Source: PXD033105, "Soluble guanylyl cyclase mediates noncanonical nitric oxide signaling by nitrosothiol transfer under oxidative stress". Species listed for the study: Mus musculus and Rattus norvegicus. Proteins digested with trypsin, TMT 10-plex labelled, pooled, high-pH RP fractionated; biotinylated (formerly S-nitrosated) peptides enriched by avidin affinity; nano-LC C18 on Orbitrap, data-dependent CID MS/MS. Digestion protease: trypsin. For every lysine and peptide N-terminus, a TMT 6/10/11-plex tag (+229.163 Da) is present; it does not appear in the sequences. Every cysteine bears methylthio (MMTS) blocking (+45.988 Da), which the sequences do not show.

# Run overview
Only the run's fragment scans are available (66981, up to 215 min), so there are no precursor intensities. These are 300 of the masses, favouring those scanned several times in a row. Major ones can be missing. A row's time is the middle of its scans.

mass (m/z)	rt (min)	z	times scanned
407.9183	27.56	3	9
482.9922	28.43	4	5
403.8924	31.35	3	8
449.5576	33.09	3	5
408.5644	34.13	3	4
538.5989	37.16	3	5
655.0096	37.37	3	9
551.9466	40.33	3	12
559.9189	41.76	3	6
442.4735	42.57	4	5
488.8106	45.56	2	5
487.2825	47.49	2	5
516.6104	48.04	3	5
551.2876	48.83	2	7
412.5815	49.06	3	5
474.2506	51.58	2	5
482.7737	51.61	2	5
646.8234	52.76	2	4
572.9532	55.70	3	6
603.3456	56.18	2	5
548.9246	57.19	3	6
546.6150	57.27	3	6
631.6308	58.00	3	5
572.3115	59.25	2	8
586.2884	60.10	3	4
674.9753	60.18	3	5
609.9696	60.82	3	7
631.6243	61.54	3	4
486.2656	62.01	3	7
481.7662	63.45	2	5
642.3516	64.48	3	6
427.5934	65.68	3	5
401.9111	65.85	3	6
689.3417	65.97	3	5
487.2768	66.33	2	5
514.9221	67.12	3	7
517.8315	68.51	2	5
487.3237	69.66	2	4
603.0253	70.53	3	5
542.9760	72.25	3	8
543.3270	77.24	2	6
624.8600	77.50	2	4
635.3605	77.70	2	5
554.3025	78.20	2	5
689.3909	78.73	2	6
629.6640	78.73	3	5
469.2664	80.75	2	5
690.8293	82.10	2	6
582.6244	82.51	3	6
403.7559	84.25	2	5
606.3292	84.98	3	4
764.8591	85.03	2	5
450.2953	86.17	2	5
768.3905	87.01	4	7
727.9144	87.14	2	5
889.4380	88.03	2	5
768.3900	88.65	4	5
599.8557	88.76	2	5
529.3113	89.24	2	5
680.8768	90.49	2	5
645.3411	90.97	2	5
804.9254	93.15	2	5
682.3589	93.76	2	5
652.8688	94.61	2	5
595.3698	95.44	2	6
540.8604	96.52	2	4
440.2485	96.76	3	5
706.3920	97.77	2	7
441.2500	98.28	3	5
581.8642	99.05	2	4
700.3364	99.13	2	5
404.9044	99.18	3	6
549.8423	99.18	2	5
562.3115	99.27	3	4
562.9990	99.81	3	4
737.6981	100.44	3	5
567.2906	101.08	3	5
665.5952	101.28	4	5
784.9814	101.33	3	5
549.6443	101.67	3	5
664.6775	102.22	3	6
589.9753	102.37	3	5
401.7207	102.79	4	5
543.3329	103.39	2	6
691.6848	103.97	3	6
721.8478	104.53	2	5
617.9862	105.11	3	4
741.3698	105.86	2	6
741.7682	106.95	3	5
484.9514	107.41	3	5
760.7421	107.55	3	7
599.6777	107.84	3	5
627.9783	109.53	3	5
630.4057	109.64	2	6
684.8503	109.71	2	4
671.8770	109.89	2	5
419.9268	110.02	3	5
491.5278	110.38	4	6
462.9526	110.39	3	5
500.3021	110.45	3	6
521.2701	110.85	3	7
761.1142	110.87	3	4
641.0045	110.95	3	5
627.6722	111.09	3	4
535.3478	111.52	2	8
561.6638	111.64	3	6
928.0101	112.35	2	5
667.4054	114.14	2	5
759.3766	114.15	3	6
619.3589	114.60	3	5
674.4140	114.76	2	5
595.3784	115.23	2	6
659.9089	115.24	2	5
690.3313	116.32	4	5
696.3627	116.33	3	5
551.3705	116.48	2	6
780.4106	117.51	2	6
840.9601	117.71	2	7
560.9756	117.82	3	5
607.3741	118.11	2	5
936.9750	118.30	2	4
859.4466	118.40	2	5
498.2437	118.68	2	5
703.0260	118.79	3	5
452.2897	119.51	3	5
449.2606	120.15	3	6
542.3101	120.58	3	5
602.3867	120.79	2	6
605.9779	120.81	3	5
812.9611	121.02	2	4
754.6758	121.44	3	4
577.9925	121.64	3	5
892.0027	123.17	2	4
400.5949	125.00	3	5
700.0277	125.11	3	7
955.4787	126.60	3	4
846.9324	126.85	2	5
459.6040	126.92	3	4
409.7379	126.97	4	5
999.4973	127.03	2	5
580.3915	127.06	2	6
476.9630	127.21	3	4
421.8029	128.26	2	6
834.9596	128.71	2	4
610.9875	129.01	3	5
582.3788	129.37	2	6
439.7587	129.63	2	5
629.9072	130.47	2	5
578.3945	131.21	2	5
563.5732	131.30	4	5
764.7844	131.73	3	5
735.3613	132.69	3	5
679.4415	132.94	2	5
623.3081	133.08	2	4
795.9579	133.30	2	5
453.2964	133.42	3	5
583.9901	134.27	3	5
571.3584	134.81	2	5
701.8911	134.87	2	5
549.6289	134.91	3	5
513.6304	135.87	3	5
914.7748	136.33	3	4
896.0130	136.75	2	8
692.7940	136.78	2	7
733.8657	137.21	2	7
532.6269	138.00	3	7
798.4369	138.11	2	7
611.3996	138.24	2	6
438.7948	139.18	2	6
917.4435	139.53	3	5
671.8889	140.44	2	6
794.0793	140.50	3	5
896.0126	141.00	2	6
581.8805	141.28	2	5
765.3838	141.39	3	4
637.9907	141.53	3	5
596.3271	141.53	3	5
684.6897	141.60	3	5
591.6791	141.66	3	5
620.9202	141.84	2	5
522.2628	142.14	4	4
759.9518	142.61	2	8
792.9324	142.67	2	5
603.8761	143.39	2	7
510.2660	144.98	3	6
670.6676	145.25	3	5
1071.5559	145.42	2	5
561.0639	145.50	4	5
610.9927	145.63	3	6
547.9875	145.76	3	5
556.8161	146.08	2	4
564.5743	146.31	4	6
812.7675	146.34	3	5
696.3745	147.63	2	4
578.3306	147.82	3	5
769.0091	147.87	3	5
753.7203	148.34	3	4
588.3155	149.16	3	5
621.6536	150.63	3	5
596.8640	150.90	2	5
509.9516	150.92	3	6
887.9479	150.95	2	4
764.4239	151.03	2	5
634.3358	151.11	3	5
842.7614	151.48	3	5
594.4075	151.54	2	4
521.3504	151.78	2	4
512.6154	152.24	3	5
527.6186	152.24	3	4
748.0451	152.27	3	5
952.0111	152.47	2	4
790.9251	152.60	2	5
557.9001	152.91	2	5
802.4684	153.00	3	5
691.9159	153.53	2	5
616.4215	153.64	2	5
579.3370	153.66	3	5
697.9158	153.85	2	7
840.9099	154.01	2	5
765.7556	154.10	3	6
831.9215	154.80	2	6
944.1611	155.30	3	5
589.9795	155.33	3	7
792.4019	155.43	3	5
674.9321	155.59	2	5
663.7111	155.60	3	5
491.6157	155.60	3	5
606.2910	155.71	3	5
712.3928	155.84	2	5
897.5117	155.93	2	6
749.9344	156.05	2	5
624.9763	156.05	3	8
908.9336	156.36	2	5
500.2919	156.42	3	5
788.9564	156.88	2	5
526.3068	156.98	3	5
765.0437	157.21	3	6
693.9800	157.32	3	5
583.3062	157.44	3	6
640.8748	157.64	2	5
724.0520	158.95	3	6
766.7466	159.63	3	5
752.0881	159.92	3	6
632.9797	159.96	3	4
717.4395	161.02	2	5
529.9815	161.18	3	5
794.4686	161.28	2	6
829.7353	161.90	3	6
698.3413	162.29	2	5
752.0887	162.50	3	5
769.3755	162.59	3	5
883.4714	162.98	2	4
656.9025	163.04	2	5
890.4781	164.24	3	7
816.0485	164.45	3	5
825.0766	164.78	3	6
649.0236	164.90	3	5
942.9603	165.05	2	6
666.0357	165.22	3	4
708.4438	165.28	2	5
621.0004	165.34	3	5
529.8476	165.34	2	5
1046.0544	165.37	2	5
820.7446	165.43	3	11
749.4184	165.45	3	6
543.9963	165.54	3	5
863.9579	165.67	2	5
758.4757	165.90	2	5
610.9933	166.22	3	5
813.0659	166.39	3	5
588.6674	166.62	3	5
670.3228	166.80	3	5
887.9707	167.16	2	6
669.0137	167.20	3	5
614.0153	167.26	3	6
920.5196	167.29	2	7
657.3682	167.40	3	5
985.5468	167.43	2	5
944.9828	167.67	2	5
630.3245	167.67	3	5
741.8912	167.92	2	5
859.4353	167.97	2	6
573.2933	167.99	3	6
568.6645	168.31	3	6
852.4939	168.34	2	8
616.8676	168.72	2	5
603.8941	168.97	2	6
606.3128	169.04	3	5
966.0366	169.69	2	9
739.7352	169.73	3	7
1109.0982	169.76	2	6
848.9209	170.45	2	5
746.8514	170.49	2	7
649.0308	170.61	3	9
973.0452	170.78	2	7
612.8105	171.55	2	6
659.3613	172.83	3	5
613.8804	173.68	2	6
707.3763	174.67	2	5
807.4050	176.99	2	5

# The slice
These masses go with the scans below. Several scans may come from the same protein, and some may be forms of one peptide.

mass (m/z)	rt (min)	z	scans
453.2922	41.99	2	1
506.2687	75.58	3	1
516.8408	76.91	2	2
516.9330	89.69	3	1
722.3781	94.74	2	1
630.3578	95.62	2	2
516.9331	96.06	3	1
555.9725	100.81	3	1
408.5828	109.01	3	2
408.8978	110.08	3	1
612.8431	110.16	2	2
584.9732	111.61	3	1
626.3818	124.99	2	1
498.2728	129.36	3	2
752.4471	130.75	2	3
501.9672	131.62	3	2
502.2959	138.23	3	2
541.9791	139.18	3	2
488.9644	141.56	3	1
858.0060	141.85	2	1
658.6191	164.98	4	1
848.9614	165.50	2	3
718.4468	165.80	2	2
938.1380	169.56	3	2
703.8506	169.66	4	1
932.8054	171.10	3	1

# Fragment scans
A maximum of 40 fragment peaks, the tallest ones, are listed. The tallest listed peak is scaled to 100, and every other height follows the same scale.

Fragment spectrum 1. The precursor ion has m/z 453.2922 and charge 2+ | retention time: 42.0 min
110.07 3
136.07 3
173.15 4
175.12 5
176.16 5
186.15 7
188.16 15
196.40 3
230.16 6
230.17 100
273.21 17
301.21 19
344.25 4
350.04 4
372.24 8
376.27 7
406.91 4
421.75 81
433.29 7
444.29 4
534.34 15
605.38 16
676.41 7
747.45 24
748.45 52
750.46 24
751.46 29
Call: unidentified

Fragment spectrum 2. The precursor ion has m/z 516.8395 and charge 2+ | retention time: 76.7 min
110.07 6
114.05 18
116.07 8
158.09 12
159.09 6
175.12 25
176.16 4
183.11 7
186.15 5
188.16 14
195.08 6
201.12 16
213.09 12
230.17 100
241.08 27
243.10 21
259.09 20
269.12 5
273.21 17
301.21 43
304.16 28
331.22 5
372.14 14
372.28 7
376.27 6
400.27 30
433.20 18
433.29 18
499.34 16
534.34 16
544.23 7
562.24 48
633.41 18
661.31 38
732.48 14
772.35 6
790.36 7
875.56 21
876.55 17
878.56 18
Call: unknown

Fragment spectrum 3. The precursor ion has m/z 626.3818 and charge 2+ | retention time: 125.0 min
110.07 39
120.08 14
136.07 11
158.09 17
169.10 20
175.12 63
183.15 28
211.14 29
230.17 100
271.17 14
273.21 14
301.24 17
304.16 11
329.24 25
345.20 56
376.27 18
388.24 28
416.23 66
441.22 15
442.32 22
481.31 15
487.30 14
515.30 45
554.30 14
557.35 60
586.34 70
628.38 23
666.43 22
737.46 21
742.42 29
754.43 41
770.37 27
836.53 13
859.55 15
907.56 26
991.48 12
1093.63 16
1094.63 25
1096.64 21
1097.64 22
Call: DAVAPAPLLR, 0.99
Fragment ions:
ion	m/z
y1-NH3	158.09
internal AP	169.10
y1	175.12
internal PL-CO	183.15
internal PL	211.14
intact tag	230.17
y2-NH3	271.17
b1	345.20
a2	388.24
b2	416.23
y4-NH3	481.31
a3	487.30
b3	515.30
b4	586.34
y6	666.43
y7	737.46
b6	754.43
y8	836.53
y9	907.56
Further peaks fit a co-eluting peptide: VLDANSCQSELHER (3+, m/z 625.96): y2 304.16, y3 441.22, b2 442.32, y4 554.30, b3 557.35, b4 628.38, b5 742.42, y6 770.37

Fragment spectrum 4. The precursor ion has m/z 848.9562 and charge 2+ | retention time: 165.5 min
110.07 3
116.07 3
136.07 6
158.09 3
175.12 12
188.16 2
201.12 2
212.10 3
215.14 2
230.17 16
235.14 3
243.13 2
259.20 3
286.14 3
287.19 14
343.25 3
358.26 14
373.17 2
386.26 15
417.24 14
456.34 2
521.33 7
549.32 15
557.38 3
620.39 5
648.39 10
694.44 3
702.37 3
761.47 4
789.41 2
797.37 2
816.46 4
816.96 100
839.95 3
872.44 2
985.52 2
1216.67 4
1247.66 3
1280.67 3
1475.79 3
Call: GVYVLM(ox)SGLDLER, 0.99
Fragment ions:
ion	m/z
imm Y	136.07
y1-NH3	158.09
y1	175.12
internal LE-CO	215.14
intact tag	230.17
internal LE	243.13
a1	259.20
internal GLD	286.14
b1	287.19
a2	358.26
internal SGLD	373.17
b2	386.26
y3	417.24
a3	521.33
b3	549.32
a4	620.39
b4	648.39
y6	702.37
b5	761.47
y7	789.41
p-CH4SO^2+	816.96
p-H2O^2+	839.95
y8-CH4SO	872.44
y9-CH4SO	985.52
b10-CH4SO	1216.67
y11-CH4SO	1247.66
b10	1280.67

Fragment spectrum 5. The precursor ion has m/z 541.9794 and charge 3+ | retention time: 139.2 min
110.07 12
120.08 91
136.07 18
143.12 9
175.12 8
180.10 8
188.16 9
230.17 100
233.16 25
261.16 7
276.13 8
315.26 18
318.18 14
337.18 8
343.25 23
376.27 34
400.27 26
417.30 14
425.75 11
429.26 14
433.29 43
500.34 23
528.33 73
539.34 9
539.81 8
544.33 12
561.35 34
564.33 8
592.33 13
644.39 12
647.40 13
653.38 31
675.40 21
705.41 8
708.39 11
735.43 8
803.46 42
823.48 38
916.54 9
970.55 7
Call: IGQFQLM(ox)QGK, 0.99
Fragment ions:
ion	m/z
imm F	120.08
intact tag	230.17
internal QF	276.13
a1	315.26
b1	343.25
y1	376.27
b2	400.27
y2	433.29
a3	500.34
b3	528.33
y3-NH3	544.33
y3	561.35
y4-CH4SO	644.39
a4	647.40
b4	675.40
y4	708.39
b5	803.46
b6	916.54

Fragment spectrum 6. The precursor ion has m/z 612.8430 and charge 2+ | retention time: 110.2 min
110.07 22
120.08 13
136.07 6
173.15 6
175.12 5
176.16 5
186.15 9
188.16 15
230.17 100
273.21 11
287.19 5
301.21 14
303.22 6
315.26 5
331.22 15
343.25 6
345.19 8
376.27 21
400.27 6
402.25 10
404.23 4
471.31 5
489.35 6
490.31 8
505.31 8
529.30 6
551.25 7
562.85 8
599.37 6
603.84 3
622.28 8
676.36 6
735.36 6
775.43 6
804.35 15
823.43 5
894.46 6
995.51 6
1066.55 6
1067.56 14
Call: TACAINK, 0.99
Fragment ions:
ion	m/z
intact tag	230.17
a1	303.22
b1	331.22
y1	376.27
b2	402.25
y2	490.31
b3	551.25
p-H2O^2+	603.84
b4	622.28
b5	735.36
y5	823.43
y6	894.46

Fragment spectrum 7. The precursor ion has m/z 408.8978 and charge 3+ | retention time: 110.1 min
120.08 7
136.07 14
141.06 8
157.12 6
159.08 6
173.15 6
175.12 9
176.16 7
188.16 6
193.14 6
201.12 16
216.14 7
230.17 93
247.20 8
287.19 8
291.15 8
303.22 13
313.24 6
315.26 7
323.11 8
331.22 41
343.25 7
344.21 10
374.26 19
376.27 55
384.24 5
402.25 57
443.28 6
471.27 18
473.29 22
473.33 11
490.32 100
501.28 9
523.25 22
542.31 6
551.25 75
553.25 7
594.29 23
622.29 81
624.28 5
The same neutral mass as scan 6, at another charge and at about the same time. Recurring here: scan 6's b1, b2, b3, b4, y1 and y2.
Call: TACAINK, 0.99
Fragment ions:
ion	m/z
intact tag	230.17
a1	303.22
b1	331.22
a2	374.26
y1	376.27
b2-H2O	384.24
b2	402.25
y2-NH3	473.29
y2	490.32
a3	523.25
b3	551.25
a4	594.29
b4	622.29

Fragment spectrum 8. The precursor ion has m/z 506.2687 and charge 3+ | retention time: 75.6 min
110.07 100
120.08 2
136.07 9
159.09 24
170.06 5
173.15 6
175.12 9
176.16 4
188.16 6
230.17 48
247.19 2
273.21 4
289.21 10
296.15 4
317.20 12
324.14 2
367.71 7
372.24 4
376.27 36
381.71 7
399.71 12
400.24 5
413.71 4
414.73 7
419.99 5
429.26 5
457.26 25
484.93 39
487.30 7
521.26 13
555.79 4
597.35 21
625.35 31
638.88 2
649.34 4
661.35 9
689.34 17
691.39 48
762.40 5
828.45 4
Call: SM(ox)GPAHWEK, 0.99
Fragment ions:
ion	m/z
imm H	110.07
imm W	159.09
intact tag	230.17
a1	289.21
internal HW-CO	296.15
b1	317.20
internal HW	324.14
y1	376.27
b2-CH4SO	400.24
b6^2+	413.71
y4^2+	414.73
b3-CH4SO	457.26
p-CH4SO^3+	484.93
y2-H2O	487.30
b3	521.26
b5-CH4SO	625.35
a5	661.35
b5	689.34
y3	691.39
b6-CH4SO	762.40
y4	828.45

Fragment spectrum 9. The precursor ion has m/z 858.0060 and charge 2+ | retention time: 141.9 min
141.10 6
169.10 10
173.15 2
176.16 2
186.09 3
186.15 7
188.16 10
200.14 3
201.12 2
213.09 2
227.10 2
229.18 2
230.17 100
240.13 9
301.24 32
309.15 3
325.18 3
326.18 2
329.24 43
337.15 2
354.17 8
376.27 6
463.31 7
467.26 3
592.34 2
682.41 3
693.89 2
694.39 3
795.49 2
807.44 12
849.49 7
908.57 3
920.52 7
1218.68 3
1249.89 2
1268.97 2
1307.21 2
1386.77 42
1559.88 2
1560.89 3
Call: VPAANILSQESK, 0.99
Fragment ions:
ion	m/z
internal PA-CO	141.10
internal PA	169.10
internal AN	186.09
internal LS	201.12
intact tag	230.17
internal PAA	240.13
a1	301.24
b1	329.24
internal PAAN	354.17
y1	376.27
y2	463.31
internal PAANI	467.26
y3	592.34
b5	682.41
y11^2+	693.89
y11^2+ 13C	694.39
b6	795.49
y5	807.44
p-NH3^2+	849.49
b7	908.57
y6	920.52
y9	1218.68
y11	1386.77

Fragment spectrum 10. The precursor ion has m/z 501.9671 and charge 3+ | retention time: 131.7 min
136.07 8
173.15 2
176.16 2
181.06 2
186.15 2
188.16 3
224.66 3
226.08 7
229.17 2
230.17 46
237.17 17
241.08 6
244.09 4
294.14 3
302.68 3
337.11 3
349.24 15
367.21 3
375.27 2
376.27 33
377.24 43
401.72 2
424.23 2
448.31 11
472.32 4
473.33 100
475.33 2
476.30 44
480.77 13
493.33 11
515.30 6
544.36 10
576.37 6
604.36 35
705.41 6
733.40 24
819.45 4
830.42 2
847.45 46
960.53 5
Call: FVQENLAPK, 0.99
Fragment ions:
ion	m/z
internal EN-H2O	226.08
intact tag	230.17
y2^2+	237.17
internal EN	244.09
a1	349.24
y1	376.27
b1	377.24
a2	448.31
y2	473.33
b2	476.30
y3	544.36
a3	576.37
b3	604.36
a4	705.41
b4	733.40
a5	819.45
b5-NH3	830.42
b5	847.45
b6	960.53

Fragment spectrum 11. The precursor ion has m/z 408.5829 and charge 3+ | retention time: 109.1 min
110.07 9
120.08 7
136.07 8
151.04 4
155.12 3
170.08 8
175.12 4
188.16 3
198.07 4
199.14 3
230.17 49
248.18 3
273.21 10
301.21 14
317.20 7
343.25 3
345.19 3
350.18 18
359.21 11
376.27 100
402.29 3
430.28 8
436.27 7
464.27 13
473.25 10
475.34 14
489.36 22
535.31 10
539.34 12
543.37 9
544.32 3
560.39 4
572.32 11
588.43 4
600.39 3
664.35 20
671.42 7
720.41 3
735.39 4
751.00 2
Call: AYAEALK, 0.99
Fragment ions:
ion	m/z
imm Y	136.07
intact tag	230.17
a1	273.21
b1	301.21
y1	376.27
a2	436.27
b2	464.27
y2	489.36
b3	535.31
y3-NH3	543.37
y3	560.39
b4	664.35
y4-H2O	671.42
b5	735.39

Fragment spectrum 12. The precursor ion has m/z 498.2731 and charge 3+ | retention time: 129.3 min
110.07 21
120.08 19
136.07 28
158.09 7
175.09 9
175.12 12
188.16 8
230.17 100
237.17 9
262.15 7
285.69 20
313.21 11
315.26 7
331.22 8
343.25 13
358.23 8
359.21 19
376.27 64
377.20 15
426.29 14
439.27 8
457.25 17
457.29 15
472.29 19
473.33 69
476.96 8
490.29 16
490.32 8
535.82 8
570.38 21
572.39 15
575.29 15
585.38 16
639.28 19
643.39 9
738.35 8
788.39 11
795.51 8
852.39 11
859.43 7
Call: M(ox)LCVNAPPK, 0.99
Fragment ions:
ion	m/z
intact tag	230.17
y2^2+	237.17
y3^2+	285.69
y1	376.27
b1	377.20
b2-CH4SO	426.29
y2	473.33
b2	490.29
y3	570.38
b3-CH4SO	575.29
b3	639.28
b4	738.35
b5-CH4SO	788.39
b5	852.39
b6-CH4SO	859.43

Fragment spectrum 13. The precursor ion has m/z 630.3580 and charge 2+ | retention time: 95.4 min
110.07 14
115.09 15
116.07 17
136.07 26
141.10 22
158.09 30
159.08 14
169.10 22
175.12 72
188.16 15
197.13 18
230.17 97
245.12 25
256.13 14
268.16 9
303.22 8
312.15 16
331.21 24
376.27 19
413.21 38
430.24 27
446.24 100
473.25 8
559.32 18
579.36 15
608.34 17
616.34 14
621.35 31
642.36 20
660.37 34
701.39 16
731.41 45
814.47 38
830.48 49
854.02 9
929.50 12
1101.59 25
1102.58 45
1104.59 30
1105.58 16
Call: TDLTAVPASR, 0.99
Fragment ions:
ion	m/z
internal PA-CO	141.10
y1-NH3	158.09
internal AS	159.08
internal PA	169.10
y1	175.12
internal VP	197.13
intact tag	230.17
y2-NH3	245.12
internal PAS	256.13
internal AVP	268.16
a1	303.22
b1	331.21
y4-NH3	413.21
y4	430.24
b2	446.24
b3	559.32
p-H2O^2+	621.35
b4-H2O	642.36
b4	660.37
y7	701.39
b5	731.41
y8	814.47
b6	830.48
y9	929.50

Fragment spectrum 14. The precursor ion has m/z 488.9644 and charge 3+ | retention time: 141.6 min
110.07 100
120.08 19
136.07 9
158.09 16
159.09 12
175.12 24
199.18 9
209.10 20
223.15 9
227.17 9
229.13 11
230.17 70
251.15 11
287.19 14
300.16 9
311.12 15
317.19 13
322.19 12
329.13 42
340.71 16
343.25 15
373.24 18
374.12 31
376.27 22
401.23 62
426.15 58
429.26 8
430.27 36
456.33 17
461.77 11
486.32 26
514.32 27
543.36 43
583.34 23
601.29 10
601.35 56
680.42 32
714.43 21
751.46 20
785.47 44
Call: GNISIAHLLAAR, 0.99
Fragment ions:
ion	m/z
imm H	110.07
y1-NH3	158.09
y1	175.12
internal LL-CO	199.18
internal AH	209.10
internal HL-CO	223.15
internal LL	227.17
y2-NH3	229.13
intact tag	230.17
internal HL	251.15
b1	287.19
y3-NH3	300.16
y3	317.19
internal IAH	322.19
y6^2+	340.71
a2	373.24
b2	401.23
y4	430.27
b7^2+	461.77
a3	486.32
b3	514.32
y5	543.36
b4-H2O	583.34
b4	601.35
y6	680.42
b5	714.43
y7	751.46
b6	785.47

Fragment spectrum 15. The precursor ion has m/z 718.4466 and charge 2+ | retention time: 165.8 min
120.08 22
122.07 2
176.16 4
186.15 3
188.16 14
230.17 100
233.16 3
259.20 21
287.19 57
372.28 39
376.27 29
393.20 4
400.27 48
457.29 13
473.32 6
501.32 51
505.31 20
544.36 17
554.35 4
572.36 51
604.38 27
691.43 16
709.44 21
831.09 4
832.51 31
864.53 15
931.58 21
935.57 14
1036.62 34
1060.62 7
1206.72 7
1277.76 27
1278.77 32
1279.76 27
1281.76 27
Call: GITAFIVEK, 0.99
Fragment ions:
ion	m/z
imm F	120.08
intact tag	230.17
a1	259.20
b1	287.19
a2	372.28
y1	376.27
b2	400.27
a3	473.32
b3	501.32
y2	505.31
a4	544.36
b4-H2O	554.35
b4	572.36
y3	604.38
p-H2O^2+	709.44
b6	832.51
y5	864.53
b7	931.58
y6	935.57
y7	1036.62
b8	1060.62

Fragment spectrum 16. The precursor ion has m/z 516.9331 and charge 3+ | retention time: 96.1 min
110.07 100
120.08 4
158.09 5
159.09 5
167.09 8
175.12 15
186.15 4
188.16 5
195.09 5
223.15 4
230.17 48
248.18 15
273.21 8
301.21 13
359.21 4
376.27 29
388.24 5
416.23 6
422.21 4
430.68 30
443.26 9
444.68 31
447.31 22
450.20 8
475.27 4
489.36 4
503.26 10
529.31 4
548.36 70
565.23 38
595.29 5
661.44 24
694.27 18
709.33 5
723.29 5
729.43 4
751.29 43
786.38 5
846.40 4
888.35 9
Call: ACDEGHITAK, 0.99
Fragment ions:
ion	m/z
imm H	110.07
internal GH-CO	167.09
internal GH	195.09
intact tag	230.17
a1	273.21
b1	301.21
y1	376.27
a2	422.21
b6^2+	444.68
y2	447.31
b2	450.20
y3	548.36
b3	565.23
y4	661.44
b4	694.27
a5	723.29
b5	751.29
b6	888.35

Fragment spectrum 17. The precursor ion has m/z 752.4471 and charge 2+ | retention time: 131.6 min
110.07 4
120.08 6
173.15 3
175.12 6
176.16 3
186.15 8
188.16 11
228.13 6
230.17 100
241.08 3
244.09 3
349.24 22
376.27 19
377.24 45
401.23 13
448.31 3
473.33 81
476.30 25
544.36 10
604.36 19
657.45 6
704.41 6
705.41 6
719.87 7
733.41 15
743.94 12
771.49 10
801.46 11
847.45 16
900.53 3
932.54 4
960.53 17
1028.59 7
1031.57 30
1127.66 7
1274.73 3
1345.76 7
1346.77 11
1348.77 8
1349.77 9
The same neutral mass as scan 10, at another charge and at about the same time. Recurring here: scan 10's b2, b3, b4, b5, b6, y1, y2 and y3.
Call: FVQENLAPK, 0.99
Fragment ions:
ion	m/z
imm F	120.08
internal VQ	228.13
intact tag	230.17
internal EN	244.09
a1	349.24
y1	376.27
b1	377.24
a2	448.31
y2	473.33
b2	476.30
y3	544.36
b3	604.36
y4	657.45
a4	705.41
b4	733.41
p-NH3^2+	743.94
y5	771.49
b5	847.45
y6	900.53
a6	932.54
b6	960.53
y7	1028.59
b7	1031.57
y8	1127.66

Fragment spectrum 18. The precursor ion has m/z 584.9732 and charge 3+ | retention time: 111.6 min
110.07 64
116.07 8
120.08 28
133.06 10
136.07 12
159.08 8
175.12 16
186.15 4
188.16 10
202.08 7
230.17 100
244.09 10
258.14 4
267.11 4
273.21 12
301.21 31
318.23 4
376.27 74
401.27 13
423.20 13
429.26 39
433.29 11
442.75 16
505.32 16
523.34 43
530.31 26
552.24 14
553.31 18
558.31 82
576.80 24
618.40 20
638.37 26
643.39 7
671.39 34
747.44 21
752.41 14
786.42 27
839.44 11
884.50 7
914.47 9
Call: AQEIDQSNDFK, 0.99
Fragment ions:
ion	m/z
imm F	120.08
internal SN	202.08
intact tag	230.17
internal DQ	244.09
a1	273.21
b1	301.21
y1	376.27
a2	401.27
b2	429.26
y2	523.34
a3	530.31
b3	558.31
y3	638.37
a4	643.39
b4	671.39
y4	752.41
b5	786.42
y5	839.44
b6	914.47

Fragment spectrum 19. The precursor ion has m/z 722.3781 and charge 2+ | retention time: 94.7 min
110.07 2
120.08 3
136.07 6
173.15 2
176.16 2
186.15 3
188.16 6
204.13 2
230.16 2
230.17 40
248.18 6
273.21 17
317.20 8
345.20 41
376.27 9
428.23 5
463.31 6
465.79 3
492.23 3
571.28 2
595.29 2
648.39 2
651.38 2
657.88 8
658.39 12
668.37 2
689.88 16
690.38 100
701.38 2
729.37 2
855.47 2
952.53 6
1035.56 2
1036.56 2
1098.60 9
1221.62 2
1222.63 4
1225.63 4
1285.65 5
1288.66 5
Call: DM(ox)PGFSTSK, 0.99
Fragment ions:
ion	m/z
imm F	120.08
intact tag	230.17
a1	317.20
b1	345.20
y1	376.27
b2-CH4SO	428.23
y2	463.31
b2	492.23
b3-H2O	571.28
y4	651.38
p-CH4SO^2+	690.38
b5-CH4SO	729.37
y6	855.47
y7	952.53
y8-CH4SO	1035.56
y8-CH4SO 13C	1036.56

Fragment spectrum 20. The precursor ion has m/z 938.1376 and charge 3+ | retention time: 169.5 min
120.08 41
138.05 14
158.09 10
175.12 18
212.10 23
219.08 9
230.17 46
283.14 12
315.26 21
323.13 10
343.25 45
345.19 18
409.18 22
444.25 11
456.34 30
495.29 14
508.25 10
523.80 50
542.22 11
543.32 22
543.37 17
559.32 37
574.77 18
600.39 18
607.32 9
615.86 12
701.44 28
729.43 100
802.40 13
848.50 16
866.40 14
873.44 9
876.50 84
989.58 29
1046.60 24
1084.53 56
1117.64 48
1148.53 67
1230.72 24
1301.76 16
Call: LISGEFIGALAM(ox)SEPNAGSDVVSM(ox)R, 0.99
Fragment ions:
ion	m/z
imm F	120.08
y1-NH3	158.09
y1	175.12
internal PN	212.10
internal AM(ox)	219.08
intact tag	230.17
internal PNA	283.14
a1	315.26
b1	343.25
y3-CH4SO	345.19
y3	409.18
y4-CH4SO	444.25
b2	456.34
y4	508.25
internal PNAGSD	542.22
y5-CH4SO	543.32
b3	543.37
y11^2+	574.77
b4	600.39
y5	607.32
a5	701.44
b5	729.43
y8-CH4SO	802.40
a6	848.50
y8	866.40
y9-CH4SO	873.44
b6	876.50
b7	989.58
b8	1046.60
y11-CH4SO	1084.53
b9	1117.64
y11	1148.53
b10	1230.72
b11	1301.76

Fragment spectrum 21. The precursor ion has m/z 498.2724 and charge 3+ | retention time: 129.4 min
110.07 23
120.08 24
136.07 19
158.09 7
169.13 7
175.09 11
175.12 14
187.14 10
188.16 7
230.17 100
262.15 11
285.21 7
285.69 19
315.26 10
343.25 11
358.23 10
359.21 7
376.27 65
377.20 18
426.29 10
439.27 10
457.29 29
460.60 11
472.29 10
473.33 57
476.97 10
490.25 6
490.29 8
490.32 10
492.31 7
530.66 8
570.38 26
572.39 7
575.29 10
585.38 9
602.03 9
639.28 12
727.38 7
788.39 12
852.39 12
Same precursor as scan 12 and at about the same time. Shared peaks include that scan's b1, b2, b3, b5, y1, y2, y3 and y3^2+.
Call: M(ox)LCVNAPPK, 0.99
Fragment ions:
ion	m/z
intact tag	230.17
y3^2+	285.69
y1	376.27
b1	377.20
b2-CH4SO	426.29
y2	473.33
b2	490.29
y3	570.38
b3-CH4SO	575.29
b3	639.28
b5-CH4SO	788.39
b5	852.39

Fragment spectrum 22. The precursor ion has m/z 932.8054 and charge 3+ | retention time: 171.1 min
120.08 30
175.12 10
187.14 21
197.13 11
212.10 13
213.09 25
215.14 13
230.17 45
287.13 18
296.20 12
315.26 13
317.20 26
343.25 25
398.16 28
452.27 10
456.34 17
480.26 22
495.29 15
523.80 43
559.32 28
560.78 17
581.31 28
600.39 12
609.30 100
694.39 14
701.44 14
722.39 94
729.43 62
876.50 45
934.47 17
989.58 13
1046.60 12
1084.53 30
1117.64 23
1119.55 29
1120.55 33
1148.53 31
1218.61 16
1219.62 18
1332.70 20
Compared with scan 20, this peptide measures about 16.00 Da lighter. Shared peaks include that scan's b4, b5, b6, b7, b8, b9, y1 and y11.
Call: LISGEFIGALAMSEPNAGSDVVSM(ox)R, 0.85; alternatively other, 0.15
Fragment ions:
ion	m/z
imm F	120.08
y1	175.12
intact tag	230.17
a1	315.26
b1	343.25
b2	456.34
b4	600.39
a5	701.44
b5	729.43
b6	876.50
b7	989.58
b8	1046.60
y11-CH4SO	1084.53
b9	1117.64
y11	1148.53

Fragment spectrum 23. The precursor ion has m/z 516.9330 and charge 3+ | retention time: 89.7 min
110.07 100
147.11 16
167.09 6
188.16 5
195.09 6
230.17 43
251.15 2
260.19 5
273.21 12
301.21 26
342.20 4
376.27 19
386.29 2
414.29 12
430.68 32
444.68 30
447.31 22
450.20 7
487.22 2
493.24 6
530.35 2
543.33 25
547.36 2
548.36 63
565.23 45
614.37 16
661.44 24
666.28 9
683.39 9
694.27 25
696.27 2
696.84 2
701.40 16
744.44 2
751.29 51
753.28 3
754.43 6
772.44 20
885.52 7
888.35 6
Same precursor as scan 16, but 6 min earlier. Recurring here: scan 16's b4, b5, b6, b6^2+, y1, y2, y3 and y4.
Call: ACDEGHITAK, 0.99
Fragment ions:
ion	m/z
imm H	110.07
internal GH-CO	167.09
internal GH	195.09
intact tag	230.17
internal HI	251.15
a1	273.21
b1	301.21
y1	376.27
b6^2+	444.68
y2	447.31
b2	450.20
y3-H2O	530.35
y3	548.36
b3	565.23
y4	661.44
a4	666.28
b4	694.27
b5	751.29
b6	888.35

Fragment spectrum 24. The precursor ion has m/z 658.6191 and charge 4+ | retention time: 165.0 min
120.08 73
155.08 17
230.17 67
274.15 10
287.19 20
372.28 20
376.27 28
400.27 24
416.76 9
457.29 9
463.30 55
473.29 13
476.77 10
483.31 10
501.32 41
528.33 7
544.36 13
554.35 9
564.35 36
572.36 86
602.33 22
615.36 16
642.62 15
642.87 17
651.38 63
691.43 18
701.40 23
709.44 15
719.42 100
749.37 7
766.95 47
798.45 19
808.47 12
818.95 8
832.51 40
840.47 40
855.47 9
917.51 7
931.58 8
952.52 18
Compared with scan 19, the neutral mass is about 1187.71 Da heavier. Recurring here: that scan's y1, y2, y4, y6 and y7.
Call: GITAFIVEKDM(ox)PGFSTSK, 0.99
Fragment ions:
ion	m/z
imm F	120.08
internal PG	155.08
intact tag	230.17
b1	287.19
a2	372.28
y1	376.27
b2	400.27
y2	463.30
internal KD	473.29
y7^2+	476.77
b3-H2O	483.31
b3	501.32
a4	544.36
b4-H2O	554.35
y3	564.35
b4	572.36
internal EKD	602.33
p-CH4SO^4+	642.62
p-CH4SO^4+ 13C	642.87
y4	651.38
a5	691.43
internal VEKD	701.40
b9^2+	709.44
b5	719.42
internal EKDM(ox)	749.37
b10^2+	766.95
y5	798.45
b6	832.51
b11^2+	840.47
y6	855.47
b13^2+	917.51
b7	931.58
y7	952.52

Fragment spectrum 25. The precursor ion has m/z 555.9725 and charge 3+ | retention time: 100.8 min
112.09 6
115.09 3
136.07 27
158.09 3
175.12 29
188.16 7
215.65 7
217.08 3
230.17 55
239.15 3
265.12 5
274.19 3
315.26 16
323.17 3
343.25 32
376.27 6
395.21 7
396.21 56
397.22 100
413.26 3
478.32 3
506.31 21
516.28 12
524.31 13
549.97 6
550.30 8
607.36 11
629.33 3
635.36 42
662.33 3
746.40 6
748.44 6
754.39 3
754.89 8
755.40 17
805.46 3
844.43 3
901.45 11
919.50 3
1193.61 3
Call: LYEIGGGTSEVRR, 0.99
Fragment ions:
ion	m/z
imm R-NH3	112.09
imm Y	136.07
y1-NH3	158.09
y1	175.12
y3^2+	215.65
internal SE	217.08
intact tag	230.17
a1	315.26
b1	343.25
y3-NH3	413.26
a2	478.32
b2	506.31
y10^2+	516.28
p-H2O^3+	549.97
p-H2O^3+ 13C	550.30
a3	607.36
y5-NH3	629.33
b3	635.36
y12^2+	662.33
b12^2+	746.40
b4	748.44
b5	805.46
y8-NH3	844.43
y9-NH3	901.45
b7	919.50

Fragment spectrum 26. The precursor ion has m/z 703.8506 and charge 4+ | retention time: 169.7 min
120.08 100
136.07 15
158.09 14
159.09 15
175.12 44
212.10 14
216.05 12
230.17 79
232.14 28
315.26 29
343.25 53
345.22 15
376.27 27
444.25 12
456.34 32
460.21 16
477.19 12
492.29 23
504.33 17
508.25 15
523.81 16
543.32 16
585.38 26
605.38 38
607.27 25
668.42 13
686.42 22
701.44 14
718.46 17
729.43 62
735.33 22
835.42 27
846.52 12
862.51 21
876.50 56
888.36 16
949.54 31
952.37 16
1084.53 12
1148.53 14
The same neutral mass as scan 20, in a different charge state and at about the same time. The peaks in common include scan 20's b1, b2, b5, b6, y1, y4 and y11.
Call: LISGEFIGALAM(ox)SEPNAGSDVVSM(ox)R, 0.90
Fragment ions:
ion	m/z
imm F	120.08
y1-NH3	158.09
y1	175.12
internal PN	212.10
intact tag	230.17
a1	315.26
b1	343.25
y4-CH4SO	444.25
b2	456.34
y9-H2O^2+	460.21
y4	508.25
y5-CH4SO	543.32
a5	701.44
b5	729.43
b6	876.50
y11-CH4SO	1084.53
y11	1148.53

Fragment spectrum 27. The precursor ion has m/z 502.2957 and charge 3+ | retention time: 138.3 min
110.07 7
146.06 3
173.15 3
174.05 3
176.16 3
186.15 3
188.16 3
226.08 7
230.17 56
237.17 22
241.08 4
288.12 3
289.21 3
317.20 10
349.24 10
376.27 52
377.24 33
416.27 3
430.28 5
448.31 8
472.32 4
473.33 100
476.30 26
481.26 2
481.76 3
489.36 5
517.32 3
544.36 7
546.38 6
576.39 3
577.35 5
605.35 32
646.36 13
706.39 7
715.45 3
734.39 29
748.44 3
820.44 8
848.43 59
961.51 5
Against scan 17, the neutral mass is about 0.99 Da heavier. The peaks in common include scan 17's b1, b2, y1, y2 and y3. Moved by the same mass: that scan's b3 to 605.35, b4 to 734.39, b5 to 848.43, b6 to 961.51.
Call: FVQ(deam)ENLAPK, 0.99
Fragment ions:
ion	m/z
intact tag	230.17
y2^2+	237.17
a1	349.24
y1	376.27
b1	377.24
a2	448.31
y2	473.33
b2	476.30
y3	544.36
a3	577.35
b3	605.35
a4	706.39
b4	734.39
a5	820.44
b5	848.43
b6	961.51

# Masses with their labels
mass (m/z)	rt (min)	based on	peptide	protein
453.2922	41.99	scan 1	no label	-
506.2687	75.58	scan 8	SM(ox)GPAHWEK	Fam98a
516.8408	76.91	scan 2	no label	-
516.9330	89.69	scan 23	ACDEGHITAK	Ivd
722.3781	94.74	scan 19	DM(ox)PGFSTSK	Ivd
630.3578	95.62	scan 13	TDLTAVPASR	Ivd
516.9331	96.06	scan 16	ACDEGHITAK	Ivd
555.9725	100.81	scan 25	LYEIGGGTSEVRR	Ivd
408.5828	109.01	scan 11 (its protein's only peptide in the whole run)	AYAEALK	Tmod1 (rests on one peptide)
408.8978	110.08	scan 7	TACAINK	Fam98a (or a close relative)
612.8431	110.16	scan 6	TACAINK	Fam98a (or a close relative)
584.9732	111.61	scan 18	AQEIDQSNDFK	Ivd
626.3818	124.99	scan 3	DAVAPAPLLR	Phrf1
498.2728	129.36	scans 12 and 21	M(ox)LCVNAPPK	Fam98a
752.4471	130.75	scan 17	FVQENLAPK	Ivd
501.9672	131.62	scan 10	FVQENLAPK	Ivd
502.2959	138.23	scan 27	FVQ(deam)ENLAPK	Ivd
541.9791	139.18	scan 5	IGQFQLM(ox)QGK	Ivd
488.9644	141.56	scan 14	GNISIAHLLAAR	Fam98a
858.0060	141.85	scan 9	VPAANILSQESK	Ivd
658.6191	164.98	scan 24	GITAFIVEKDM(ox)PGFSTSK	Ivd
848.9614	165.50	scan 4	GVYVLM(ox)SGLDLER	Ivd
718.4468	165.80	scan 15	GITAFIVEK	Ivd
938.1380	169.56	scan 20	LISGEFIGALAM(ox)SEPNAGSDVVSM(ox)R	Ivd
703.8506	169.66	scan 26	LISGEFIGALAM(ox)SEPNAGSDVVSM(ox)R	Ivd
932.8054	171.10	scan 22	LISGEFIGALAMSEPNAGSDVVSM(ox)R	Ivd

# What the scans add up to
- Scans 4, 5, 9, 10, 13, 15, 16, 17, 18, 19, 20, 22, 23, 24, 25, 26 and 27: 12 peptides of Isovaleryl-CoA dehydrogenase, mitochondrial (Ivd, P12007, Rattus norvegicus). These scans cover residues 57-76, 154-178, 212-239, 261-285, 317-326, 347-356 and 400-412 of its 424 residues.
- Scans 6, 7, 8, 12, 14 and 21: 4 peptides of Protein FAM98A (Fam98a, Q5FWT1, Rattus norvegicus). These scans cover residues 124-132, 195-203, 261-272 and 290-296 of its 515 residues. 1 of the peptides could also come from a close relative.